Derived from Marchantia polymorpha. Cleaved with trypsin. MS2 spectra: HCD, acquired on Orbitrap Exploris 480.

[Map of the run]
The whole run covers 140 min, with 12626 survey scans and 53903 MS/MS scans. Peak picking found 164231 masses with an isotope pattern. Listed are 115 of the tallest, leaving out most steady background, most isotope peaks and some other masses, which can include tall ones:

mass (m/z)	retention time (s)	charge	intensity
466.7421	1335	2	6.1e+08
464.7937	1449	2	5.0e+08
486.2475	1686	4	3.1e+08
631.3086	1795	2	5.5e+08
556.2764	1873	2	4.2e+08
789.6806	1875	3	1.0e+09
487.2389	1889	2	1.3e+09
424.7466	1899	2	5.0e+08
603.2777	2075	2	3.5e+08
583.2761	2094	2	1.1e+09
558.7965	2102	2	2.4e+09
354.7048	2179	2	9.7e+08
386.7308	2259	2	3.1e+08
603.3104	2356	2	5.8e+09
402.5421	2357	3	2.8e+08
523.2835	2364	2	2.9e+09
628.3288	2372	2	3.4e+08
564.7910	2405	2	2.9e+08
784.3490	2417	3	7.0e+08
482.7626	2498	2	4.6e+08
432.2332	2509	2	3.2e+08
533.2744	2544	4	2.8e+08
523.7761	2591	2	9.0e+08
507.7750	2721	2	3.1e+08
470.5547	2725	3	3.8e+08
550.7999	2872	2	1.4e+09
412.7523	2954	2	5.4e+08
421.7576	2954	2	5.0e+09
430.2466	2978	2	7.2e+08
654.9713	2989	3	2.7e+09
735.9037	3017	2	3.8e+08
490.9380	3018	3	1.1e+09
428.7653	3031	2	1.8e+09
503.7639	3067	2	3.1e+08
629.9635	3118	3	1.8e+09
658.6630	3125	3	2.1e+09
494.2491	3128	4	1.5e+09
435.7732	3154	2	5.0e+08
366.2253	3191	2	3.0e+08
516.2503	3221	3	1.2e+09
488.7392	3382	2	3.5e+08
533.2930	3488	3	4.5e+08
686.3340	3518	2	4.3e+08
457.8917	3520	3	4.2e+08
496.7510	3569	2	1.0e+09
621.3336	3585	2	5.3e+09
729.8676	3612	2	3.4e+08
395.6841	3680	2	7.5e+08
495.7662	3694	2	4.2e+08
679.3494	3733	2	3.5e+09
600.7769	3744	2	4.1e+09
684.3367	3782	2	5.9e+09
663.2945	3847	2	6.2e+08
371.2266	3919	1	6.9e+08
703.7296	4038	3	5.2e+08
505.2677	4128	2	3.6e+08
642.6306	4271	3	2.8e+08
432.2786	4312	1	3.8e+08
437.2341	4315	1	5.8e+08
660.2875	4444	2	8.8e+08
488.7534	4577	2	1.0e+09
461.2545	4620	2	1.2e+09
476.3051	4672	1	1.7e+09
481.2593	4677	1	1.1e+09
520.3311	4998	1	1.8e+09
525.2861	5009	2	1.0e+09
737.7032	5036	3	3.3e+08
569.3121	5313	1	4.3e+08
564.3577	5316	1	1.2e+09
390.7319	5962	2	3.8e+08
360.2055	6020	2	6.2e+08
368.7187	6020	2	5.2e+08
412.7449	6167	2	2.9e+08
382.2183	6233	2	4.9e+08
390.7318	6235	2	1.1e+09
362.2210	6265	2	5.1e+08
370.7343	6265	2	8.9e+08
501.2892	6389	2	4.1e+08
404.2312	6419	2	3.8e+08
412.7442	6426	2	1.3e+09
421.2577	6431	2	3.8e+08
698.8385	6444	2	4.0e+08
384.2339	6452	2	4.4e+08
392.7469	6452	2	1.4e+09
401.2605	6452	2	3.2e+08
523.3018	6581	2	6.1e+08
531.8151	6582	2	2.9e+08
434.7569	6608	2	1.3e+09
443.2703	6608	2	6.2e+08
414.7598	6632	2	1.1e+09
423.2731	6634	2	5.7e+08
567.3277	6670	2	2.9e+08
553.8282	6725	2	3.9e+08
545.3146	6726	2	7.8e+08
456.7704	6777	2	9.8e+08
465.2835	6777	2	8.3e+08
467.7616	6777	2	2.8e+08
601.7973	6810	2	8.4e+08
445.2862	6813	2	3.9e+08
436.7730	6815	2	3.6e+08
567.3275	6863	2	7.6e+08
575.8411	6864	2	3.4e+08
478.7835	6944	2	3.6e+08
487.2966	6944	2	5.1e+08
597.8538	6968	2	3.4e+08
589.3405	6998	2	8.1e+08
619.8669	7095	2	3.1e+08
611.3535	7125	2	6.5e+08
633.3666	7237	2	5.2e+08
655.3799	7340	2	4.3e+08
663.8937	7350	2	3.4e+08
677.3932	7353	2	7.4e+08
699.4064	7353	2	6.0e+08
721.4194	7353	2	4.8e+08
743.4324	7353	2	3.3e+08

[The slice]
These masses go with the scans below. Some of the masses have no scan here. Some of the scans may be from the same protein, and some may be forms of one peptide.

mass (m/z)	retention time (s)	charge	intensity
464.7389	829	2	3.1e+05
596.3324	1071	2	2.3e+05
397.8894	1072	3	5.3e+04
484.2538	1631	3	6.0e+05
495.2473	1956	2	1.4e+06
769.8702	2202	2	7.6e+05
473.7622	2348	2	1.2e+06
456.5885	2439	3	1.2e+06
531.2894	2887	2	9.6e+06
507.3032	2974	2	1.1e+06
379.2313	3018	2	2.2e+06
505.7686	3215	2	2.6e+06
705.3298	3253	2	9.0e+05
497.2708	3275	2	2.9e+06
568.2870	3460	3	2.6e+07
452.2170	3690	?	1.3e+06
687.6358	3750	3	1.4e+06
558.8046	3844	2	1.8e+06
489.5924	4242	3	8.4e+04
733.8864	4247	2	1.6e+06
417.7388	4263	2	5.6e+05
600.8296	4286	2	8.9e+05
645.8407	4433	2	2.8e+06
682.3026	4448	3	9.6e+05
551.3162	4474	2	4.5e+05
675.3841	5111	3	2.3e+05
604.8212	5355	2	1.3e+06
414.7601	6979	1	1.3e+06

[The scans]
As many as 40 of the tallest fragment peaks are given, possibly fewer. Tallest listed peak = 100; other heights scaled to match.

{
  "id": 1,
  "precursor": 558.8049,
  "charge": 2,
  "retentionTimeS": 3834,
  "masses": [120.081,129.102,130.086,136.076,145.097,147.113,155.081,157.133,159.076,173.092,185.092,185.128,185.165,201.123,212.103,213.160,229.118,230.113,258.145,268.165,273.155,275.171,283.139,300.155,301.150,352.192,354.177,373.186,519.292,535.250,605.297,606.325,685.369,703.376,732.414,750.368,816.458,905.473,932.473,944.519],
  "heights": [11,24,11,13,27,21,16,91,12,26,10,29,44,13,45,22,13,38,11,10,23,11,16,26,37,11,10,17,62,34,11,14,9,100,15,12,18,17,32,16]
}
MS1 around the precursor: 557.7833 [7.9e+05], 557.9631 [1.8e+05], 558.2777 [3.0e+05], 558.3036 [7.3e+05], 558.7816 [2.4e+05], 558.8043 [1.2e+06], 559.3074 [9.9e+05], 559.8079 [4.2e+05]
Ion assignments: 147.11 y1; 275.17 y2; 519.29 y4; 606.33 y5; 703.38 y6; 352.19 y6++; 816.46 y7; 944.52 y9; 173.09 b2; 230.11 b3; 301.15 b4; 129.10 y1-H2O; 130.09 y1-NH3; 258.15 y2-NH3; 685.37 y6-H2O; 155.08 b2-H2O; 212.10 b3-H2O; 283.14 b4-H2O; 145.10 a2; 273.16 a4; 157.13 int(AL-CO); 159.08 int(TG); 185.09 int(PS); 185.13 int(AL); 373.19 int(PFQ); 120.08 imm F
Peptide call: ATGALPSPFQK (high, 99%)

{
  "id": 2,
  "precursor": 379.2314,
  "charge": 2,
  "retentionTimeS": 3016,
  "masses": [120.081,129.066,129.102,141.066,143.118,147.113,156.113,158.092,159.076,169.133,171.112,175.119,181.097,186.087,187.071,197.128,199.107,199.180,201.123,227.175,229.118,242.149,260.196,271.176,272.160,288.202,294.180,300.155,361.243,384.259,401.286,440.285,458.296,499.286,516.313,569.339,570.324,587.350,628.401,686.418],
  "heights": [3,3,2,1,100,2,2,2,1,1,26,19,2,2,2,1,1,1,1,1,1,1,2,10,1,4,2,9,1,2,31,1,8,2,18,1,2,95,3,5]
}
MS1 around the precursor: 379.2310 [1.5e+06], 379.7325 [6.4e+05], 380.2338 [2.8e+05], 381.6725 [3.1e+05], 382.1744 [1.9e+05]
Ion assignments: 175.12 y1; 288.20 y2; 401.29 y3; 516.31 y4; 587.35 y5; 294.18 y5++; 686.42 y6; 171.11 b2; 242.15 b3; 158.09 y1-NH3; 271.18 y2-NH3; 384.26 y3-NH3; 499.29 y4-NH3; 569.34 y5-H2O; 570.32 y5-NH3; 143.12 a2; 159.08 int(AD-CO); 187.07 int(AD); 199.18 int(II-CO); 201.12 int(DI-CO); 227.18 int(II); 229.12 int(DI); 300.16 int(ADI)
Peptide call: AVADIIR (fairly high, 90%) / AVADLLR (very low, 10%)
Mass alone cannot separate the I and L versions.

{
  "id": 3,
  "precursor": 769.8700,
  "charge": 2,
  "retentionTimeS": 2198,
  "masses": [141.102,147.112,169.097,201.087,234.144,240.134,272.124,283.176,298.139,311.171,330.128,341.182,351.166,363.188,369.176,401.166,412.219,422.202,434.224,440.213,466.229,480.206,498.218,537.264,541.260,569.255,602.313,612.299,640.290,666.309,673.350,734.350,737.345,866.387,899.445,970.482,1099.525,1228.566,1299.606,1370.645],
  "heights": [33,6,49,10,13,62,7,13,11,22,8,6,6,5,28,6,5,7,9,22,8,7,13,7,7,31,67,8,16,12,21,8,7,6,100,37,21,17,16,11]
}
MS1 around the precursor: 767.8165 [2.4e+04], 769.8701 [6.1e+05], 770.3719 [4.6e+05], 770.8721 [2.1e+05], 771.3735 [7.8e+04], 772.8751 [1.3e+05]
Ion assignments: 147.11 y1; 234.14 y2; 363.19 y3; 434.22 y4; 602.31 y6; 673.35 y7; 899.45 y9; 970.48 y10; 1099.53 y11; 1228.57 y12; 1299.61 y13; 1370.65 y14; 734.35 y15++; 169.10 b2; 240.13 b3; 311.17 b4; 440.21 b5; 569.26 b6; 640.29 b7; 737.35 b8; 866.39 b9; 541.26 y11-H2O++; 422.20 b5-H2O; 141.10 a2; 283.18 a4; 412.22 a5; 612.30 a7; 201.09 int(AE); 272.12 int(AAE); 298.14 int(EAP); 330.13 int(AEE); 369.18 int(PAAE); 401.17 int(AAEE); 466.23 int(PEAPA); 498.22 int(PAAEE); 537.26 int(PEAPAA)
Peptide call: APAAEEAPEAPAAESK (high, 99%)

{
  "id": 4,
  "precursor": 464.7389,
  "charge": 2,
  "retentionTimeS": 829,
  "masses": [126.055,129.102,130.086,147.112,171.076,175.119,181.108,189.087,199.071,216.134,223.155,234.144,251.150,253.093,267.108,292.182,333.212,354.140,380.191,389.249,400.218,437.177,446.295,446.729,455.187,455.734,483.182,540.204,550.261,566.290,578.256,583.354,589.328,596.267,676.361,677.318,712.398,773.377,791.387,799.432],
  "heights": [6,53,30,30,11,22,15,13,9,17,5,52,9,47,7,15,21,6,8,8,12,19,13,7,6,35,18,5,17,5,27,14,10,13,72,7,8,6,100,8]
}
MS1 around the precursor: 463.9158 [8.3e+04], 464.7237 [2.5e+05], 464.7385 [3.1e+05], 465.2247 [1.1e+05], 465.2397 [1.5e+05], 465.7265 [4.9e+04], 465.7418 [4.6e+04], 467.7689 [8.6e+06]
Ion assignments: 147.11 y1; 234.14 y2; 333.21 y3; 446.30 y4; 583.35 y5; 292.18 y5++; 712.40 y6; 799.43 y7; 400.22 y7++; 483.18 b4; 596.27 b5; 129.10 y1-H2O; 130.09 y1-NH3; 216.13 y2-H2O; 199.07 b2-H2O; 578.26 b5-H2O; 677.32 b6-H2O; 189.09 a2; 455.19 a4; 455.73 precursor-H2O++; 223.16 int(HI-CO); 251.15 int(HI); 267.11 int(EH); 354.14 int(SEH); 380.19 int(EHI)
Peptide call: ESEHIVSK (high, 99%)
Probably mixed in: HDSAETIR/2 at m/z 464.73, with 175.12 y1; 253.09 b2; 389.25 y3; 540.20 b5; 589.33 y5; 676.36 y6; 791.39 y7

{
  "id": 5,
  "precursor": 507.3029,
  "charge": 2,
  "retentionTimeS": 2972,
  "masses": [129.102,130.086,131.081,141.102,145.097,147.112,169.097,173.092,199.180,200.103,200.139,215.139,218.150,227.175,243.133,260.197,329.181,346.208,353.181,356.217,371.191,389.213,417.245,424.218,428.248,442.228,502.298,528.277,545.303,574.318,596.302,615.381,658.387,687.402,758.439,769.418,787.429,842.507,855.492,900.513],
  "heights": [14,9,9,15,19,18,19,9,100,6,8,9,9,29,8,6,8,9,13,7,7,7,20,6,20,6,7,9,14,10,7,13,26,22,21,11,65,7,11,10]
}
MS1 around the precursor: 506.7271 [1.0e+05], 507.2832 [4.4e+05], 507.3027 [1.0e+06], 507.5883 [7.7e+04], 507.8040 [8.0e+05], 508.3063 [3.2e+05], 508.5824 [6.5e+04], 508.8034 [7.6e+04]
Ion assignments: 147.11 y1; 218.15 y2; 346.21 y3; 417.25 y4; 545.30 y5; 658.39 y6; 787.43 y7; 900.51 y8; 227.18 b2; 356.22 b3; 129.10 y1-H2O; 130.09 y1-NH3; 200.14 y2-H2O; 329.18 y3-NH3; 528.28 y5-NH3; 769.42 y7-H2O; 199.18 a2; 200.10 int(QA); 215.14 int(IE-CO); 243.13 int(IE); 353.18 int(ELQ-H2O); 371.19 int(ELQ); 442.23 int(ELQA)
Peptide call: LIELQAQAK (high, 99%)

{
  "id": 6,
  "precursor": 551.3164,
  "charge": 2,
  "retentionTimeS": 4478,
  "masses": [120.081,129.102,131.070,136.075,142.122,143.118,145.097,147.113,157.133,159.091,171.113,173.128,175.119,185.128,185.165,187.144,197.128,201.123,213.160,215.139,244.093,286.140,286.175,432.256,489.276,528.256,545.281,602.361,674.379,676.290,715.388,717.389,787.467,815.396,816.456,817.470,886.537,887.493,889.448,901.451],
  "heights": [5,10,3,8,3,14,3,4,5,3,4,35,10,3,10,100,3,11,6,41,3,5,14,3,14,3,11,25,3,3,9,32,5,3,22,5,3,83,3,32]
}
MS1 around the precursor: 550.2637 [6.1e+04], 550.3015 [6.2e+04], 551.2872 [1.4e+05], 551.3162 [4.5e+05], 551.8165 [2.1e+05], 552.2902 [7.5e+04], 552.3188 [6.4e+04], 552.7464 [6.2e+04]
Ion assignments: 175.12 y1; 432.26 y4; 489.28 y5; 602.36 y6; 717.39 y7; 816.46 y8; 887.49 y9; 215.14 b2; 286.18 b3; 197.13 b2-H2O; 187.14 a2; 143.12 int(AV-CO); 157.13 int(IA-CO); 171.11 int(AV); 185.13 int(IA); 286.14 int(AVD)
Peptide call: TIAVDLGSGLR (high, 99%)

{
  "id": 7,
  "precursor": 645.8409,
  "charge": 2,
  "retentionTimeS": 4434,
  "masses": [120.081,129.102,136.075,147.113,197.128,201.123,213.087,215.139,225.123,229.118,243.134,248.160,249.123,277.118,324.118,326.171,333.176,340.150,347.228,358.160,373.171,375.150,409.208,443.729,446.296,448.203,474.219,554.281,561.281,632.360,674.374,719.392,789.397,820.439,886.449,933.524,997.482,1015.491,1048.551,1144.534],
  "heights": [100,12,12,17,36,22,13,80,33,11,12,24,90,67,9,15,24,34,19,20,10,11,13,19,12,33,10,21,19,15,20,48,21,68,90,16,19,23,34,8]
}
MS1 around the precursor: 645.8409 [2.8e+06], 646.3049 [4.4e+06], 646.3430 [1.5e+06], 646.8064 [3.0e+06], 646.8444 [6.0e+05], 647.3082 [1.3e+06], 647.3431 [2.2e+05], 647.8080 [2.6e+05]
Ion assignments: 147.11 y1; 248.16 y2; 347.23 y3; 446.30 y4; 632.36 y6; 719.39 y7; 820.44 y8; 933.52 y9; 1048.55 y10; 243.13 b2; 358.16 b3; 129.10 y1-H2O; 225.12 b2-H2O; 340.15 b3-H2O; 554.28 b5-H2O; 215.14 a2; 373.17 int(SADV); 375.15 int(TSAD)
Peptide call: ELDLTSADVVTK (high, 99%)

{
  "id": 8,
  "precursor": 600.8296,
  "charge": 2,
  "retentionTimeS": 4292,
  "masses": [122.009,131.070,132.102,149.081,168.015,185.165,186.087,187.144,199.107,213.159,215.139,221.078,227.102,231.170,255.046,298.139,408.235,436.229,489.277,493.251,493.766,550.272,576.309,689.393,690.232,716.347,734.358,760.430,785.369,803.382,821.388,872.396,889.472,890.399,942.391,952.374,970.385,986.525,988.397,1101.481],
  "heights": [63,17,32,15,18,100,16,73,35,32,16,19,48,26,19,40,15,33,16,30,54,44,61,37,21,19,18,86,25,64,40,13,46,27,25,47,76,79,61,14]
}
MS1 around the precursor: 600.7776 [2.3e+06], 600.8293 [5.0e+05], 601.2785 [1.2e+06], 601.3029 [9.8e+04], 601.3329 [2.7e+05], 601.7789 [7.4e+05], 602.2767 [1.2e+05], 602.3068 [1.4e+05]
Ion assignments: 489.28 y5; 576.31 y6; 689.39 y7; 760.43 y8; 889.47 y9; 986.53 y10; 493.77 y10++; 215.14 b2; 187.14 a2; 298.14 int(PEA)
Peptide call: TLPEALSSVAGR (high, 99%)

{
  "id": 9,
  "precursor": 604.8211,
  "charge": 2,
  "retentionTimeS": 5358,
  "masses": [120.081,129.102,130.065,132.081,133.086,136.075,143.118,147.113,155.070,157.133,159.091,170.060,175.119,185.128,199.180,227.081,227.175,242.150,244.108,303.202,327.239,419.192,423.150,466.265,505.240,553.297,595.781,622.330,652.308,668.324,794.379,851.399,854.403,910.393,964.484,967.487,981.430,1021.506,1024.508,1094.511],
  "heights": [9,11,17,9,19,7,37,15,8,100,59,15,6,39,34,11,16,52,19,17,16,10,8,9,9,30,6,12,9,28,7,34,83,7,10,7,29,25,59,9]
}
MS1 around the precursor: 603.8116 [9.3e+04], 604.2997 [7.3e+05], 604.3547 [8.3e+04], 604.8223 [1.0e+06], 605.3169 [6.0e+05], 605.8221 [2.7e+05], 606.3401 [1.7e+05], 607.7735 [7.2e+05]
Ion assignments: 147.11 y1; 303.20 y3; 466.27 y4; 553.30 y5; 668.32 y6; 854.40 y7; 967.49 y8; 1024.51 y9; 185.13 b2; 242.15 b3; 129.10 y1-H2O; 419.19 y7-NH3++; 157.13 a2; 423.15 int(DSYG); 136.08 imm Y; 159.09 imm W
Peptide call: ALGIWDSYGVK (fairly high, 90%)

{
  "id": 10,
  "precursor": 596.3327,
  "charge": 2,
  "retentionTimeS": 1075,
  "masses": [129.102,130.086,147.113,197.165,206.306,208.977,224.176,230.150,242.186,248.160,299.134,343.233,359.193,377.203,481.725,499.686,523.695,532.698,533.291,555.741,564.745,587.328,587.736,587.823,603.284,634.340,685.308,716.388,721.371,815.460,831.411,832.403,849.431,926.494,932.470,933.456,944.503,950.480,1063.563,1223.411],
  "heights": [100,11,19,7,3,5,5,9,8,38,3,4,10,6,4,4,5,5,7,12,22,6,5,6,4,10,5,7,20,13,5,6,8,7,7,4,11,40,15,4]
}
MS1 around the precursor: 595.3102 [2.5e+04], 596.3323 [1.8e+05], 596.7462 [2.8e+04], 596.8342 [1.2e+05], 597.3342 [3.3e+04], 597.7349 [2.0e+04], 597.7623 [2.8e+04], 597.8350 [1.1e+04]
Ion assignments: 147.11 y1; 248.16 y2; 377.20 y3; 533.29 y5; 634.34 y6; 721.37 y7; 849.43 y8; 950.48 y9; 1063.56 y10; 242.19 b2; 343.23 b3; 716.39 b7; 815.46 b8; 944.50 b9; 129.10 y1-H2O; 130.09 y1-NH3; 230.15 y2-H2O; 359.19 y3-H2O; 832.40 y8-NH3; 932.47 y9-H2O; 933.46 y9-NH3; 224.18 b2-H2O; 926.49 b9-H2O; 587.33 precursor-H2O++; 587.82 precursor-NH3++
Peptide call: KLTQSTGVETK (high, 99%)

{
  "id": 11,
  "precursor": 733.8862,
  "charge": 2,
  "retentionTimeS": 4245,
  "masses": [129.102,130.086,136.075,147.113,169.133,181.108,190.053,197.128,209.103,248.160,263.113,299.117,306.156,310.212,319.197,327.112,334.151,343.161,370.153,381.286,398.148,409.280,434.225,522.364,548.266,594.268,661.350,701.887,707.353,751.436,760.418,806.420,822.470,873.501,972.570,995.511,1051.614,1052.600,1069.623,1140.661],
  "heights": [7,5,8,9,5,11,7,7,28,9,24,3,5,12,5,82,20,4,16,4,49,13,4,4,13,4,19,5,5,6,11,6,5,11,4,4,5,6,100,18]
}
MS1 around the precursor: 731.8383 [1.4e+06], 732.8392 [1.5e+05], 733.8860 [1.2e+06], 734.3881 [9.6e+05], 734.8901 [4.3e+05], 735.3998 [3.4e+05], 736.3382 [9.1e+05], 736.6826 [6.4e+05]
Ion assignments: 147.11 y1; 248.16 y2; 319.20 y3; 434.23 y4; 548.27 y5; 661.35 y6; 760.42 y7; 873.50 y8; 972.57 y9; 1069.62 y10; 1140.66 y11; 190.05 b1; 327.11 b2; 398.15 b3; 594.27 b5; 707.35 b6; 806.42 b7; 129.10 y1-H2O; 130.09 y1-NH3; 1051.61 y10-H2O; 1052.60 y10-NH3; 263.11 b2-CH4SO; 334.15 b3-CH4SO; 299.12 a2; 370.15 a3; 701.89 precursor-CH4SO++; 169.13 int(PV-CO); 181.11 int(HA-CO); 197.13 int(PV); 209.10 int(HA); 306.16 int(HAP); 310.21 int(PVL); 343.16 int(LND); 409.28 int(PVLV); 522.36 int(PVLVL)
Peptide call: [+42.0106]-M[+15.9949]HAPVLVLNDATK (high, 99%)

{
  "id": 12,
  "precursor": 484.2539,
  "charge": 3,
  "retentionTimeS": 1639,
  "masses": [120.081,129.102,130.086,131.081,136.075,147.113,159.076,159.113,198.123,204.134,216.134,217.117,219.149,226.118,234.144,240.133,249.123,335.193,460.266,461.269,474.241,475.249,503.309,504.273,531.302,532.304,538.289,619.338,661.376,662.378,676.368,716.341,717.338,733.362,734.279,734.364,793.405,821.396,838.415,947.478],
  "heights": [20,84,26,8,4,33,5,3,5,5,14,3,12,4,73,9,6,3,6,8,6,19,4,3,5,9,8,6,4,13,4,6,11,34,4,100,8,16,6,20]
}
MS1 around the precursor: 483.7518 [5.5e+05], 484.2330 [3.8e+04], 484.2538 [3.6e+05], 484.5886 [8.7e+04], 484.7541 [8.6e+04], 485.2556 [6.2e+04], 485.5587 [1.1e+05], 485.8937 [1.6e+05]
Ion assignments: 147.11 y1; 234.14 y2; 335.19 y3; 947.48 y9; 474.24 y9++; 538.29 y10++; 129.10 y1-H2O; 130.09 y1-NH3; 216.13 y2-H2O; 217.12 y2-NH3; 219.15 a2; 120.08 imm F
Peptide call: VFEKPQNSSVTSK (fairly high, 90%)

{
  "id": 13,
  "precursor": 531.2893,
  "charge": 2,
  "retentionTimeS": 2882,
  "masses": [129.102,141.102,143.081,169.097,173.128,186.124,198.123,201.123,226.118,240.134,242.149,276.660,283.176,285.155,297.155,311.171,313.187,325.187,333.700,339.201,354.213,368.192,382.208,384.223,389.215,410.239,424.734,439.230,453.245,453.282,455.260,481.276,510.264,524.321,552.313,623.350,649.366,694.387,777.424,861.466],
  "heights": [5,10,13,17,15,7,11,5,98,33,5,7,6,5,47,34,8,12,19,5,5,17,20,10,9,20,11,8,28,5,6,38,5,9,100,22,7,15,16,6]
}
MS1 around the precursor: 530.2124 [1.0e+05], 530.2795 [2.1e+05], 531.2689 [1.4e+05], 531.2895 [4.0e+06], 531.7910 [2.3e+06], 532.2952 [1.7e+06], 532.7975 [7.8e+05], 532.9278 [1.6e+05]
Ion assignments: no assignments
Peptide call: unidentified

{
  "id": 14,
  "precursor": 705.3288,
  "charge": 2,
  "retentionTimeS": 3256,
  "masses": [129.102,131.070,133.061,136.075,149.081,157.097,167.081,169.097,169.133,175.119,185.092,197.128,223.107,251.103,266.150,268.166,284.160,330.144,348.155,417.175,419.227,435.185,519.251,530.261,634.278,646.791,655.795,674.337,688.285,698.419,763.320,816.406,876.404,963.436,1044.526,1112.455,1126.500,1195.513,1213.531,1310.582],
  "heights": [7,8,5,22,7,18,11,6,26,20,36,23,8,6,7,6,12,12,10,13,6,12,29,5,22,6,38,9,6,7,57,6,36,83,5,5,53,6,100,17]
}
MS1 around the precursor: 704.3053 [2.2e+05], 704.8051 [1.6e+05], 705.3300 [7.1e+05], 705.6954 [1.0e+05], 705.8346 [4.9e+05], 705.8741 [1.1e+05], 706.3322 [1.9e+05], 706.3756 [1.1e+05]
Ion assignments: 175.12 y1; 519.25 y4; 634.28 y5; 763.32 y6; 876.40 y7; 963.44 y8; 1126.50 y9; 1213.53 y10; 1310.58 y11; 655.80 y11++; 197.13 b2; 284.16 b3; 1195.51 y10-H2O; 646.79 y11-H2O++; 266.15 b3-H2O; 169.13 a2; 157.10 int(PS-CO); 167.08 int(PS-H2O); 185.09 int(PS); 223.11 int(SY-CO); 251.10 int(SY); 330.14 int(PSY-H2O); 348.16 int(PSY); 435.19 int(PSYS); 136.08 imm Y
Peptide call: VPSYSIEDTNER (high, 99%)

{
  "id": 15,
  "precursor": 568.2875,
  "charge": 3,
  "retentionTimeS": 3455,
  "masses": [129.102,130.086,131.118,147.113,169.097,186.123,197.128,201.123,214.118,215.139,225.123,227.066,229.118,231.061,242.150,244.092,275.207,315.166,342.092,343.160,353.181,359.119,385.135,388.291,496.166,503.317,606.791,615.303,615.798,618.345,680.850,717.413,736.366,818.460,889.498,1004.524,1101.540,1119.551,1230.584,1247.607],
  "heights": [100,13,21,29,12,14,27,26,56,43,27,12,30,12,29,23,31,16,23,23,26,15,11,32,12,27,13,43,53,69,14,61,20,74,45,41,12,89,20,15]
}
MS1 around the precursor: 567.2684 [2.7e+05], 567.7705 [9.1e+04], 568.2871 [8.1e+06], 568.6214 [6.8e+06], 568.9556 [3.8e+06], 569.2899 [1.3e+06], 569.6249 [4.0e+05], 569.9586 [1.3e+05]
Ion assignments: 147.11 y1; 275.21 y2; 388.29 y3; 503.32 y4; 618.35 y5; 717.41 y6; 818.46 y7; 889.50 y8; 1004.52 y9; 1119.55 y10; 1247.61 y11; 680.85 y12++; 214.12 b3; 343.16 b4; 129.10 y1-H2O; 130.09 y1-NH3; 1101.54 y10-H2O; 1230.58 y11-NH3; 615.30 y11-H2O++; 615.80 y11-NH3++; 736.37 y13-H2O++; 186.12 a3; 315.17 a4; 201.12 int(TV); 229.12 int(VE); 231.06 int(DD); 242.15 int(LQ); 244.09 int(QD); 359.12 int(QDD)
Peptide call: GGVELQDDATVDDLKK (high, 99%)

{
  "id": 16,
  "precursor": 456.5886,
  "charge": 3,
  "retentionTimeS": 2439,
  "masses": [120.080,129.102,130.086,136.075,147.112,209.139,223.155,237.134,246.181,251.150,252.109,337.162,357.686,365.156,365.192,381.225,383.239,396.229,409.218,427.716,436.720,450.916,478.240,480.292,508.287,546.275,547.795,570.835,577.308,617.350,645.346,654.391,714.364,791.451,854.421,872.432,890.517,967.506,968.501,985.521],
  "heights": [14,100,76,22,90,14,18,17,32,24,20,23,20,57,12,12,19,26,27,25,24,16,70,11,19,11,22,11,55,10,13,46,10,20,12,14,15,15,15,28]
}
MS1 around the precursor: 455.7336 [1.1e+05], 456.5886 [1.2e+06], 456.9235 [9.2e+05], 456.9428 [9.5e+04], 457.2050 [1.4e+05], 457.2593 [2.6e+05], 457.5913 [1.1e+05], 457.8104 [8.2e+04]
Ion assignments: 147.11 y1; 246.18 y2; 383.24 y3; 654.39 y6; 791.45 y7; 396.23 y7++; 890.52 y8; 570.84 y10++; 365.16 b3; 478.24 b4; 577.31 b5; 714.36 b6; 357.69 b6++; 872.43 b8; 436.72 b8++; 985.52 b9; 129.10 y1-H2O; 130.09 y1-NH3; 854.42 b8-H2O; 427.72 b8-H2O++; 967.51 b9-H2O; 337.16 a3; 450.92 precursor-NH3+++; 209.14 int(VH-CO); 223.16 int(HL-CO); 237.13 int(VH); 251.15 int(HL); 252.11 int(NH); 365.19 int(NHL); 409.22 int(HGTL); 968.50 b9-H2O isotope
Peptide call: [+42.0106]-ANHLVHGTLHVK (high, 99%)

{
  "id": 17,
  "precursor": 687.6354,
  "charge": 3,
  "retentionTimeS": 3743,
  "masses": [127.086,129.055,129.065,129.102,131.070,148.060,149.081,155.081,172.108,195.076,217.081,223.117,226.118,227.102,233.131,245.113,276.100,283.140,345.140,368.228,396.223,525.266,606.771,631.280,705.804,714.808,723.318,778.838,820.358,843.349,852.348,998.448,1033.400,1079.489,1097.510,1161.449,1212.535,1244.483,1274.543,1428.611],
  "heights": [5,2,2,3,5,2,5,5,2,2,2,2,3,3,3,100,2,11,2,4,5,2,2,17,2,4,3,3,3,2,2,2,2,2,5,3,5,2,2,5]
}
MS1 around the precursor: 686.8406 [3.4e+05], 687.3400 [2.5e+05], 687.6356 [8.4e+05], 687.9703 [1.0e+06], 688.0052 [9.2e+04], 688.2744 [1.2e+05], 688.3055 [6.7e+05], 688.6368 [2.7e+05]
Ion assignments: 148.06 y1; 245.11 y2; 155.08 b2; 283.14 b3; 396.22 b4; 525.27 b5; 998.45 b9; 1097.51 b10; 1212.54 b11; 606.77 b11++; 1428.61 b13; 714.81 b13++; 778.84 b14++; 852.35 b15++; 227.10 y2-H2O; 1161.45 y10-NH3; 1079.49 b10-H2O; 705.80 b13-H2O++; 843.35 b15-H2O++; 127.09 a2; 368.23 a4; 217.08 int(SE); 226.12 int(PQ); 276.10 int(QM[+15.9949]); 345.14 int(SEQ)
Peptide call: GPQIEDDKDVDSEQM[+15.9949]IPE (high, 99%)

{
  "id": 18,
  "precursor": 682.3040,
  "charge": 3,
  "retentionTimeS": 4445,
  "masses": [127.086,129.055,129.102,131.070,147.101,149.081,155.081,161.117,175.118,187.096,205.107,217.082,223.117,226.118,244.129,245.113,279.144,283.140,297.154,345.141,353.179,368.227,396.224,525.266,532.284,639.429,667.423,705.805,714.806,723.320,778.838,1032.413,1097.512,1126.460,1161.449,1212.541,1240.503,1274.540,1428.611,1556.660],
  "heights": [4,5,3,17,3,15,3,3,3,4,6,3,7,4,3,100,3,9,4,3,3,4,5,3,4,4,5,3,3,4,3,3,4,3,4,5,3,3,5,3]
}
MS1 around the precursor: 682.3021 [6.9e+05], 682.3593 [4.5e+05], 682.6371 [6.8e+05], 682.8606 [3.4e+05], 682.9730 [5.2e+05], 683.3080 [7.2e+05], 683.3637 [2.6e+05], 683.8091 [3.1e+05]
Compared with scan 17, the neutral mass is about 15.99 Da lighter. The peaks in common include scan 17's b4, b5, b10, b11, b13, b13++, b14++ and y2.
Ion assignments: 245.11 y2; 155.08 b2; 283.14 b3; 396.22 b4; 525.27 b5; 1097.51 b10; 1212.54 b11; 1428.61 b13; 714.81 b13++; 1556.66 b14; 778.84 b14++; 705.81 b13-H2O++; 127.09 a2; 368.23 a4; 217.08 int(SE); 226.12 int(PQ); 244.13 int(DK); 345.14 int(SEQ)
Peptide call: GPQIEDDKDVDSEQMIPE (high, 99%)

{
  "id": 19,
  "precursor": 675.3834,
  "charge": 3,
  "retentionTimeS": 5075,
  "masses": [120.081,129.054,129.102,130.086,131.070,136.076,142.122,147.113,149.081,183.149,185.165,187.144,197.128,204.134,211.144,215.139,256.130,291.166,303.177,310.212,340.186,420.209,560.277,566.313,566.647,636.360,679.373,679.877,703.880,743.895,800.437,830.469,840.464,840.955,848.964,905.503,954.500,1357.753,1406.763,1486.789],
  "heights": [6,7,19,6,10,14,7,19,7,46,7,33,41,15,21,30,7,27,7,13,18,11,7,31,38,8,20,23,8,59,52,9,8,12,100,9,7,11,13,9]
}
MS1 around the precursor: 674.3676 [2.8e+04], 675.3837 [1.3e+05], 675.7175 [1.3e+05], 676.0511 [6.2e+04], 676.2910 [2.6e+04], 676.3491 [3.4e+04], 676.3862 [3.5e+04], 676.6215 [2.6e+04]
Ion assignments: 147.11 y1; 204.13 y2; 291.17 y3; 420.21 y4; 830.47 y8; 1357.75 y13; 679.37 y13++; 1486.79 y14; 743.90 y14++; 800.44 y15++; 848.96 y16++; 566.31 y16+++; 905.50 y17++; 215.14 b2; 129.10 y1-H2O; 130.09 y1-NH3; 197.13 b2-H2O; 310.21 b3-H2O; 187.14 a2; 183.15 int(LP-CO); 211.14 int(LP); 340.19 int(PLE); 566.65 y16+++ isotope; 679.88 y13++ isotope
Peptide call: LTLPLESGQVRPTVLESGK (high, 99%)

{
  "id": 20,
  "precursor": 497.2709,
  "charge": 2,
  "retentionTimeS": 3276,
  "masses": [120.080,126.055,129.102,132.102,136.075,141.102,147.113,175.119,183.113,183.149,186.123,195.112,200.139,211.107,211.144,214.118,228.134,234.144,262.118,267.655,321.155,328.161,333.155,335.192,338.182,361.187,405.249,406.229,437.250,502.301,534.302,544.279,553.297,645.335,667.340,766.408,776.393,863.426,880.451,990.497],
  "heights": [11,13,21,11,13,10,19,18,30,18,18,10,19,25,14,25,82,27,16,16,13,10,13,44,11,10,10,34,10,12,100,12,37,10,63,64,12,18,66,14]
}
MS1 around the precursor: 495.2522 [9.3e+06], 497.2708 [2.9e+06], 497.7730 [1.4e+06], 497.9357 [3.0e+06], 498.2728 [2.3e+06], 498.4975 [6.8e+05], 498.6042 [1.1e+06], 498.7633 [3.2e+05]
Ion assignments: 147.11 y1; 234.14 y2; 335.19 y3; 406.23 y4; 553.30 y5; 667.34 y6; 766.41 y7; 880.45 y8; 228.13 b2; 129.10 y1-H2O; 863.43 y8-NH3; 211.11 b2-NH3; 200.14 a2; 186.12 int(NV-CO); 214.12 int(NV); 262.12 int(NF); 328.16 int(NVN); 333.16 int(NFA); 361.19 int(VNF); 120.08 imm F
Peptide call: INVNFATSK (high, 99%)
Probably mixed in: LPPPPPGSSQPVYR/3 at m/z 497.94, with 175.12 y1; 211.14 b2; 338.18 y2; 405.25 b4; 437.25 y3; 502.30 b5; 534.30 y4; 990.50 y9

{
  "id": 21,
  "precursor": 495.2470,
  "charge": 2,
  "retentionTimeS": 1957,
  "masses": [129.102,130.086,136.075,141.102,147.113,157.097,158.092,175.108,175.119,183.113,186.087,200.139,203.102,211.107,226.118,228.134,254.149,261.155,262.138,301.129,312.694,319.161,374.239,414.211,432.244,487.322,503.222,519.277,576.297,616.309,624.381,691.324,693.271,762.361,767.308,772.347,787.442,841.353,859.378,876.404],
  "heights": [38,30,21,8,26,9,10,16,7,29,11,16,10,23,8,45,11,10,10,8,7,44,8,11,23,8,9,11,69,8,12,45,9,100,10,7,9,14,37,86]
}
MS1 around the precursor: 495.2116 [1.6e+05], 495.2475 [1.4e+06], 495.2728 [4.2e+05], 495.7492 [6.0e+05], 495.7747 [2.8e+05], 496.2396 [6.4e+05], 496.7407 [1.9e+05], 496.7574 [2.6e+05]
Ion assignments: 147.11 y1; 262.14 y2; 319.16 y3; 432.24 y4; 519.28 y5; 576.30 y6; 691.32 y7; 762.36 y8; 876.40 y9; 228.13 b2; 129.10 y1-H2O; 130.09 y1-NH3; 859.38 y9-NH3; 211.11 b2-NH3; 200.14 a2; 158.09 int(NA-CO); 186.09 int(NA)
Peptide call: INADGSLGDK (high, 99%)
Probably mixed in: TTYHLINK/2 at m/z 495.27, with 203.10 b2; 261.16 y2; 374.24 y3; 487.32 y4; 503.22 b4; 616.31 b5; 624.38 y5; 787.44 y6

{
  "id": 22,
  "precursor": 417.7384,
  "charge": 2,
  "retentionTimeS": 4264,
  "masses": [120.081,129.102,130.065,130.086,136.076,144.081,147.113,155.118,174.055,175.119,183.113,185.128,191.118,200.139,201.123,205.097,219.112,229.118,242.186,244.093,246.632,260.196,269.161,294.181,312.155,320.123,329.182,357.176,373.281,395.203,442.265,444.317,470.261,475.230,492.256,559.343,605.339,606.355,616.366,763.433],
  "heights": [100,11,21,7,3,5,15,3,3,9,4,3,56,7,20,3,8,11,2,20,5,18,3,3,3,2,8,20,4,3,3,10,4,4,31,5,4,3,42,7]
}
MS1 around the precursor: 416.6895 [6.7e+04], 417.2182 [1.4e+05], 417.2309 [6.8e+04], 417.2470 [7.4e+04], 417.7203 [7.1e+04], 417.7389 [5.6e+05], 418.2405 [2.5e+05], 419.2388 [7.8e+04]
Ion assignments: 147.11 y1; 260.20 y2; 373.28 y3; 444.32 y4; 559.34 y5; 616.37 y6; 763.43 y7; 219.11 b2; 129.10 y1-H2O; 130.09 y1-NH3; 242.19 y2-H2O; 191.12 a2; 185.13 int(AL); 205.10 int(FG); 244.09 int(GDA); 320.12 int(FGD); 357.18 int(GDAL); 120.08 imm F
Peptide call: AFGDALLK (high, 99%)

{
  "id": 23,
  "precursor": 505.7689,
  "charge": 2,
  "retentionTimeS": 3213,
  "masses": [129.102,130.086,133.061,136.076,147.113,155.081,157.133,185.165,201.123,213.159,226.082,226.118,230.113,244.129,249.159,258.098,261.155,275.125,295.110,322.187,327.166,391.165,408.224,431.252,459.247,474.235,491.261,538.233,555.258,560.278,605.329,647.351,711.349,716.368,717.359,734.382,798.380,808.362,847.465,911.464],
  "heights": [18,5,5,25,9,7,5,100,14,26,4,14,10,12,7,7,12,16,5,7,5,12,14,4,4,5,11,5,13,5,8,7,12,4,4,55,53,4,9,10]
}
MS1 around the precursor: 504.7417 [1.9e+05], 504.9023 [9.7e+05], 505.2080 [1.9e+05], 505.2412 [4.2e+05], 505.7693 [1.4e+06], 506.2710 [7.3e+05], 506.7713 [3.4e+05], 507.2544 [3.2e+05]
Ion assignments: 147.11 y1; 261.16 y2; 408.22 y3; 555.26 y4; 711.35 y6; 798.38 y7; 911.46 y8; 213.16 b2; 129.10 y1-H2O; 130.09 y1-NH3; 244.13 y2-NH3; 491.26 y4-CH4SO; 538.23 y4-NH3; 647.35 y6-CH4SO; 734.38 y7-CH4SO; 847.47 y8-CH4SO; 185.17 a2; 201.12 int(LS); 295.11 int(M[+15.9949]F); 391.17 int(SGVM[+15.9949])
Peptide call: VLSGVM[+15.9949]FNK (high, 99%)

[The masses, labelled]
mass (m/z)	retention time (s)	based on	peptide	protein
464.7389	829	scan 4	ESEHIVSK	peptidylprolyl isomerase (A0A176W5K0)
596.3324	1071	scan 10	KLTQSTGVETK	PWWP domain-containing protein (A0A176VZ24)
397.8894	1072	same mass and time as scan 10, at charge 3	KLTQSTGVETK	PWWP domain-containing protein (A0A176VZ24)
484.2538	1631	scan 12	VFEKPQNSSVTSK	PWWP domain-containing protein (A0A176VZ24)
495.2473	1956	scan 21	INADGSLGDK	peptidylprolyl isomerase (A0A176W5K0)
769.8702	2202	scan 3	APAAEEAPEAPAAESK	Globin domain-containing protein (A0A176WAI3)
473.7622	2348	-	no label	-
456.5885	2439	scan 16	[+42.0106]-ANHLVHGTLHVK	Phospholipase D (A0A2R6W2A4)
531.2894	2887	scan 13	no label	-
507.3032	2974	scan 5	LIELQAQAK	peptidylprolyl isomerase (A0A176W5K0)
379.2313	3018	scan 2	AVADIIR	T-complex protein 1 subunit gamma (A0AAF6BZI4)
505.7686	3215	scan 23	VLSGVM[+15.9949]FNK	T-complex protein 1 subunit gamma (A0AAF6BZI4)
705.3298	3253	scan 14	VPSYSIEDTNER	Zinc finger CCCH domain-containing protein 19 (A0AAF6B7U4)
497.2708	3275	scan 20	INVNFATSK	Pectinesterase (A0A176VVN6)
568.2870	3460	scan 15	GGVELQDDATVDDLKK	3-oxo-5-alpha-steroid 4-dehydrogenase C-terminal domain-containing protein (A0AAF6ARH1)
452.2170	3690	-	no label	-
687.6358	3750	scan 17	GPQIEDDKDVDSEQM[+15.9949]IPE	T-complex protein 1 subunit gamma (A0AAF6BZI4)
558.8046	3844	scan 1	ATGALPSPFQK	Phospholipase D (A0A2R6W2A4)
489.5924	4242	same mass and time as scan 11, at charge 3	[+42.0106]-M[+15.9949]HAPVLVLNDATK	T-complex protein 1 subunit gamma (A0AAF6BZI4)
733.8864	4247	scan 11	[+42.0106]-M[+15.9949]HAPVLVLNDATK	T-complex protein 1 subunit gamma (A0AAF6BZI4)
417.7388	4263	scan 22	AFGDALLK	PWWP domain-containing protein (A0A176VZ24)
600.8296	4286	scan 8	TLPEALSSVAGR	peptidylprolyl isomerase (A0A176W5K0)
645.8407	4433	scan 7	ELDLTSADVVTK	ERBB-3 BINDING PROTEIN 1 (A0A176W361)
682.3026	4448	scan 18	GPQIEDDKDVDSEQMIPE	T-complex protein 1 subunit gamma (A0AAF6BZI4)
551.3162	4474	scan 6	TIAVDLGSGLR	T-complex protein 1 subunit gamma (A0AAF6BZI4)
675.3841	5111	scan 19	LTLPLESGQVRPTVLESGK	3-oxo-5-alpha-steroid 4-dehydrogenase C-terminal domain-containing protein (A0AAF6ARH1)
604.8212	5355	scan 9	ALGIWDSYGVK	T-complex protein 1 subunit gamma (A0AAF6BZI4)
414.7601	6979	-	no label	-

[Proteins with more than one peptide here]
- Scans 1 and 16: 2 peptides of Phospholipase D (MARPO_0177s0006, A0A2R6W2A4). These scans cover residues 2-13 and 25-35 of its 818 residues.
- Scans 2, 6, 9, 11, 17, 18 and 23: 6 peptides of T-complex protein 1 subunit gamma (Mp_7g14360, A0AAF6BZI4). These scans cover residues 1-13, 30-36, 180-190, 213-221, 492-502 and 539-556 of its 556 residues.
- Scans 4, 5, 8 and 21: 4 peptides of peptidylprolyl isomerase (AXG93_1468s1000, A0A176W5K0). These scans cover residues 169-180, 184-191, 281-290 and 442-450 of its 557 residues.
- Scans 10, 12 and 22: 3 peptides of PWWP domain-containing protein (AXG93_3437s1170, A0A176VZ24). These scans cover residues 348-355, 363-373 and 689-701 of its 1811 residues.
- Scans 15 and 19: 2 peptides of 3-oxo-5-alpha-steroid 4-dehydrogenase C-terminal domain-containing protein (Mp_1g18200, A0AAF6ARH1). These scans cover residues 16-31 and 47-65 of its 308 residues.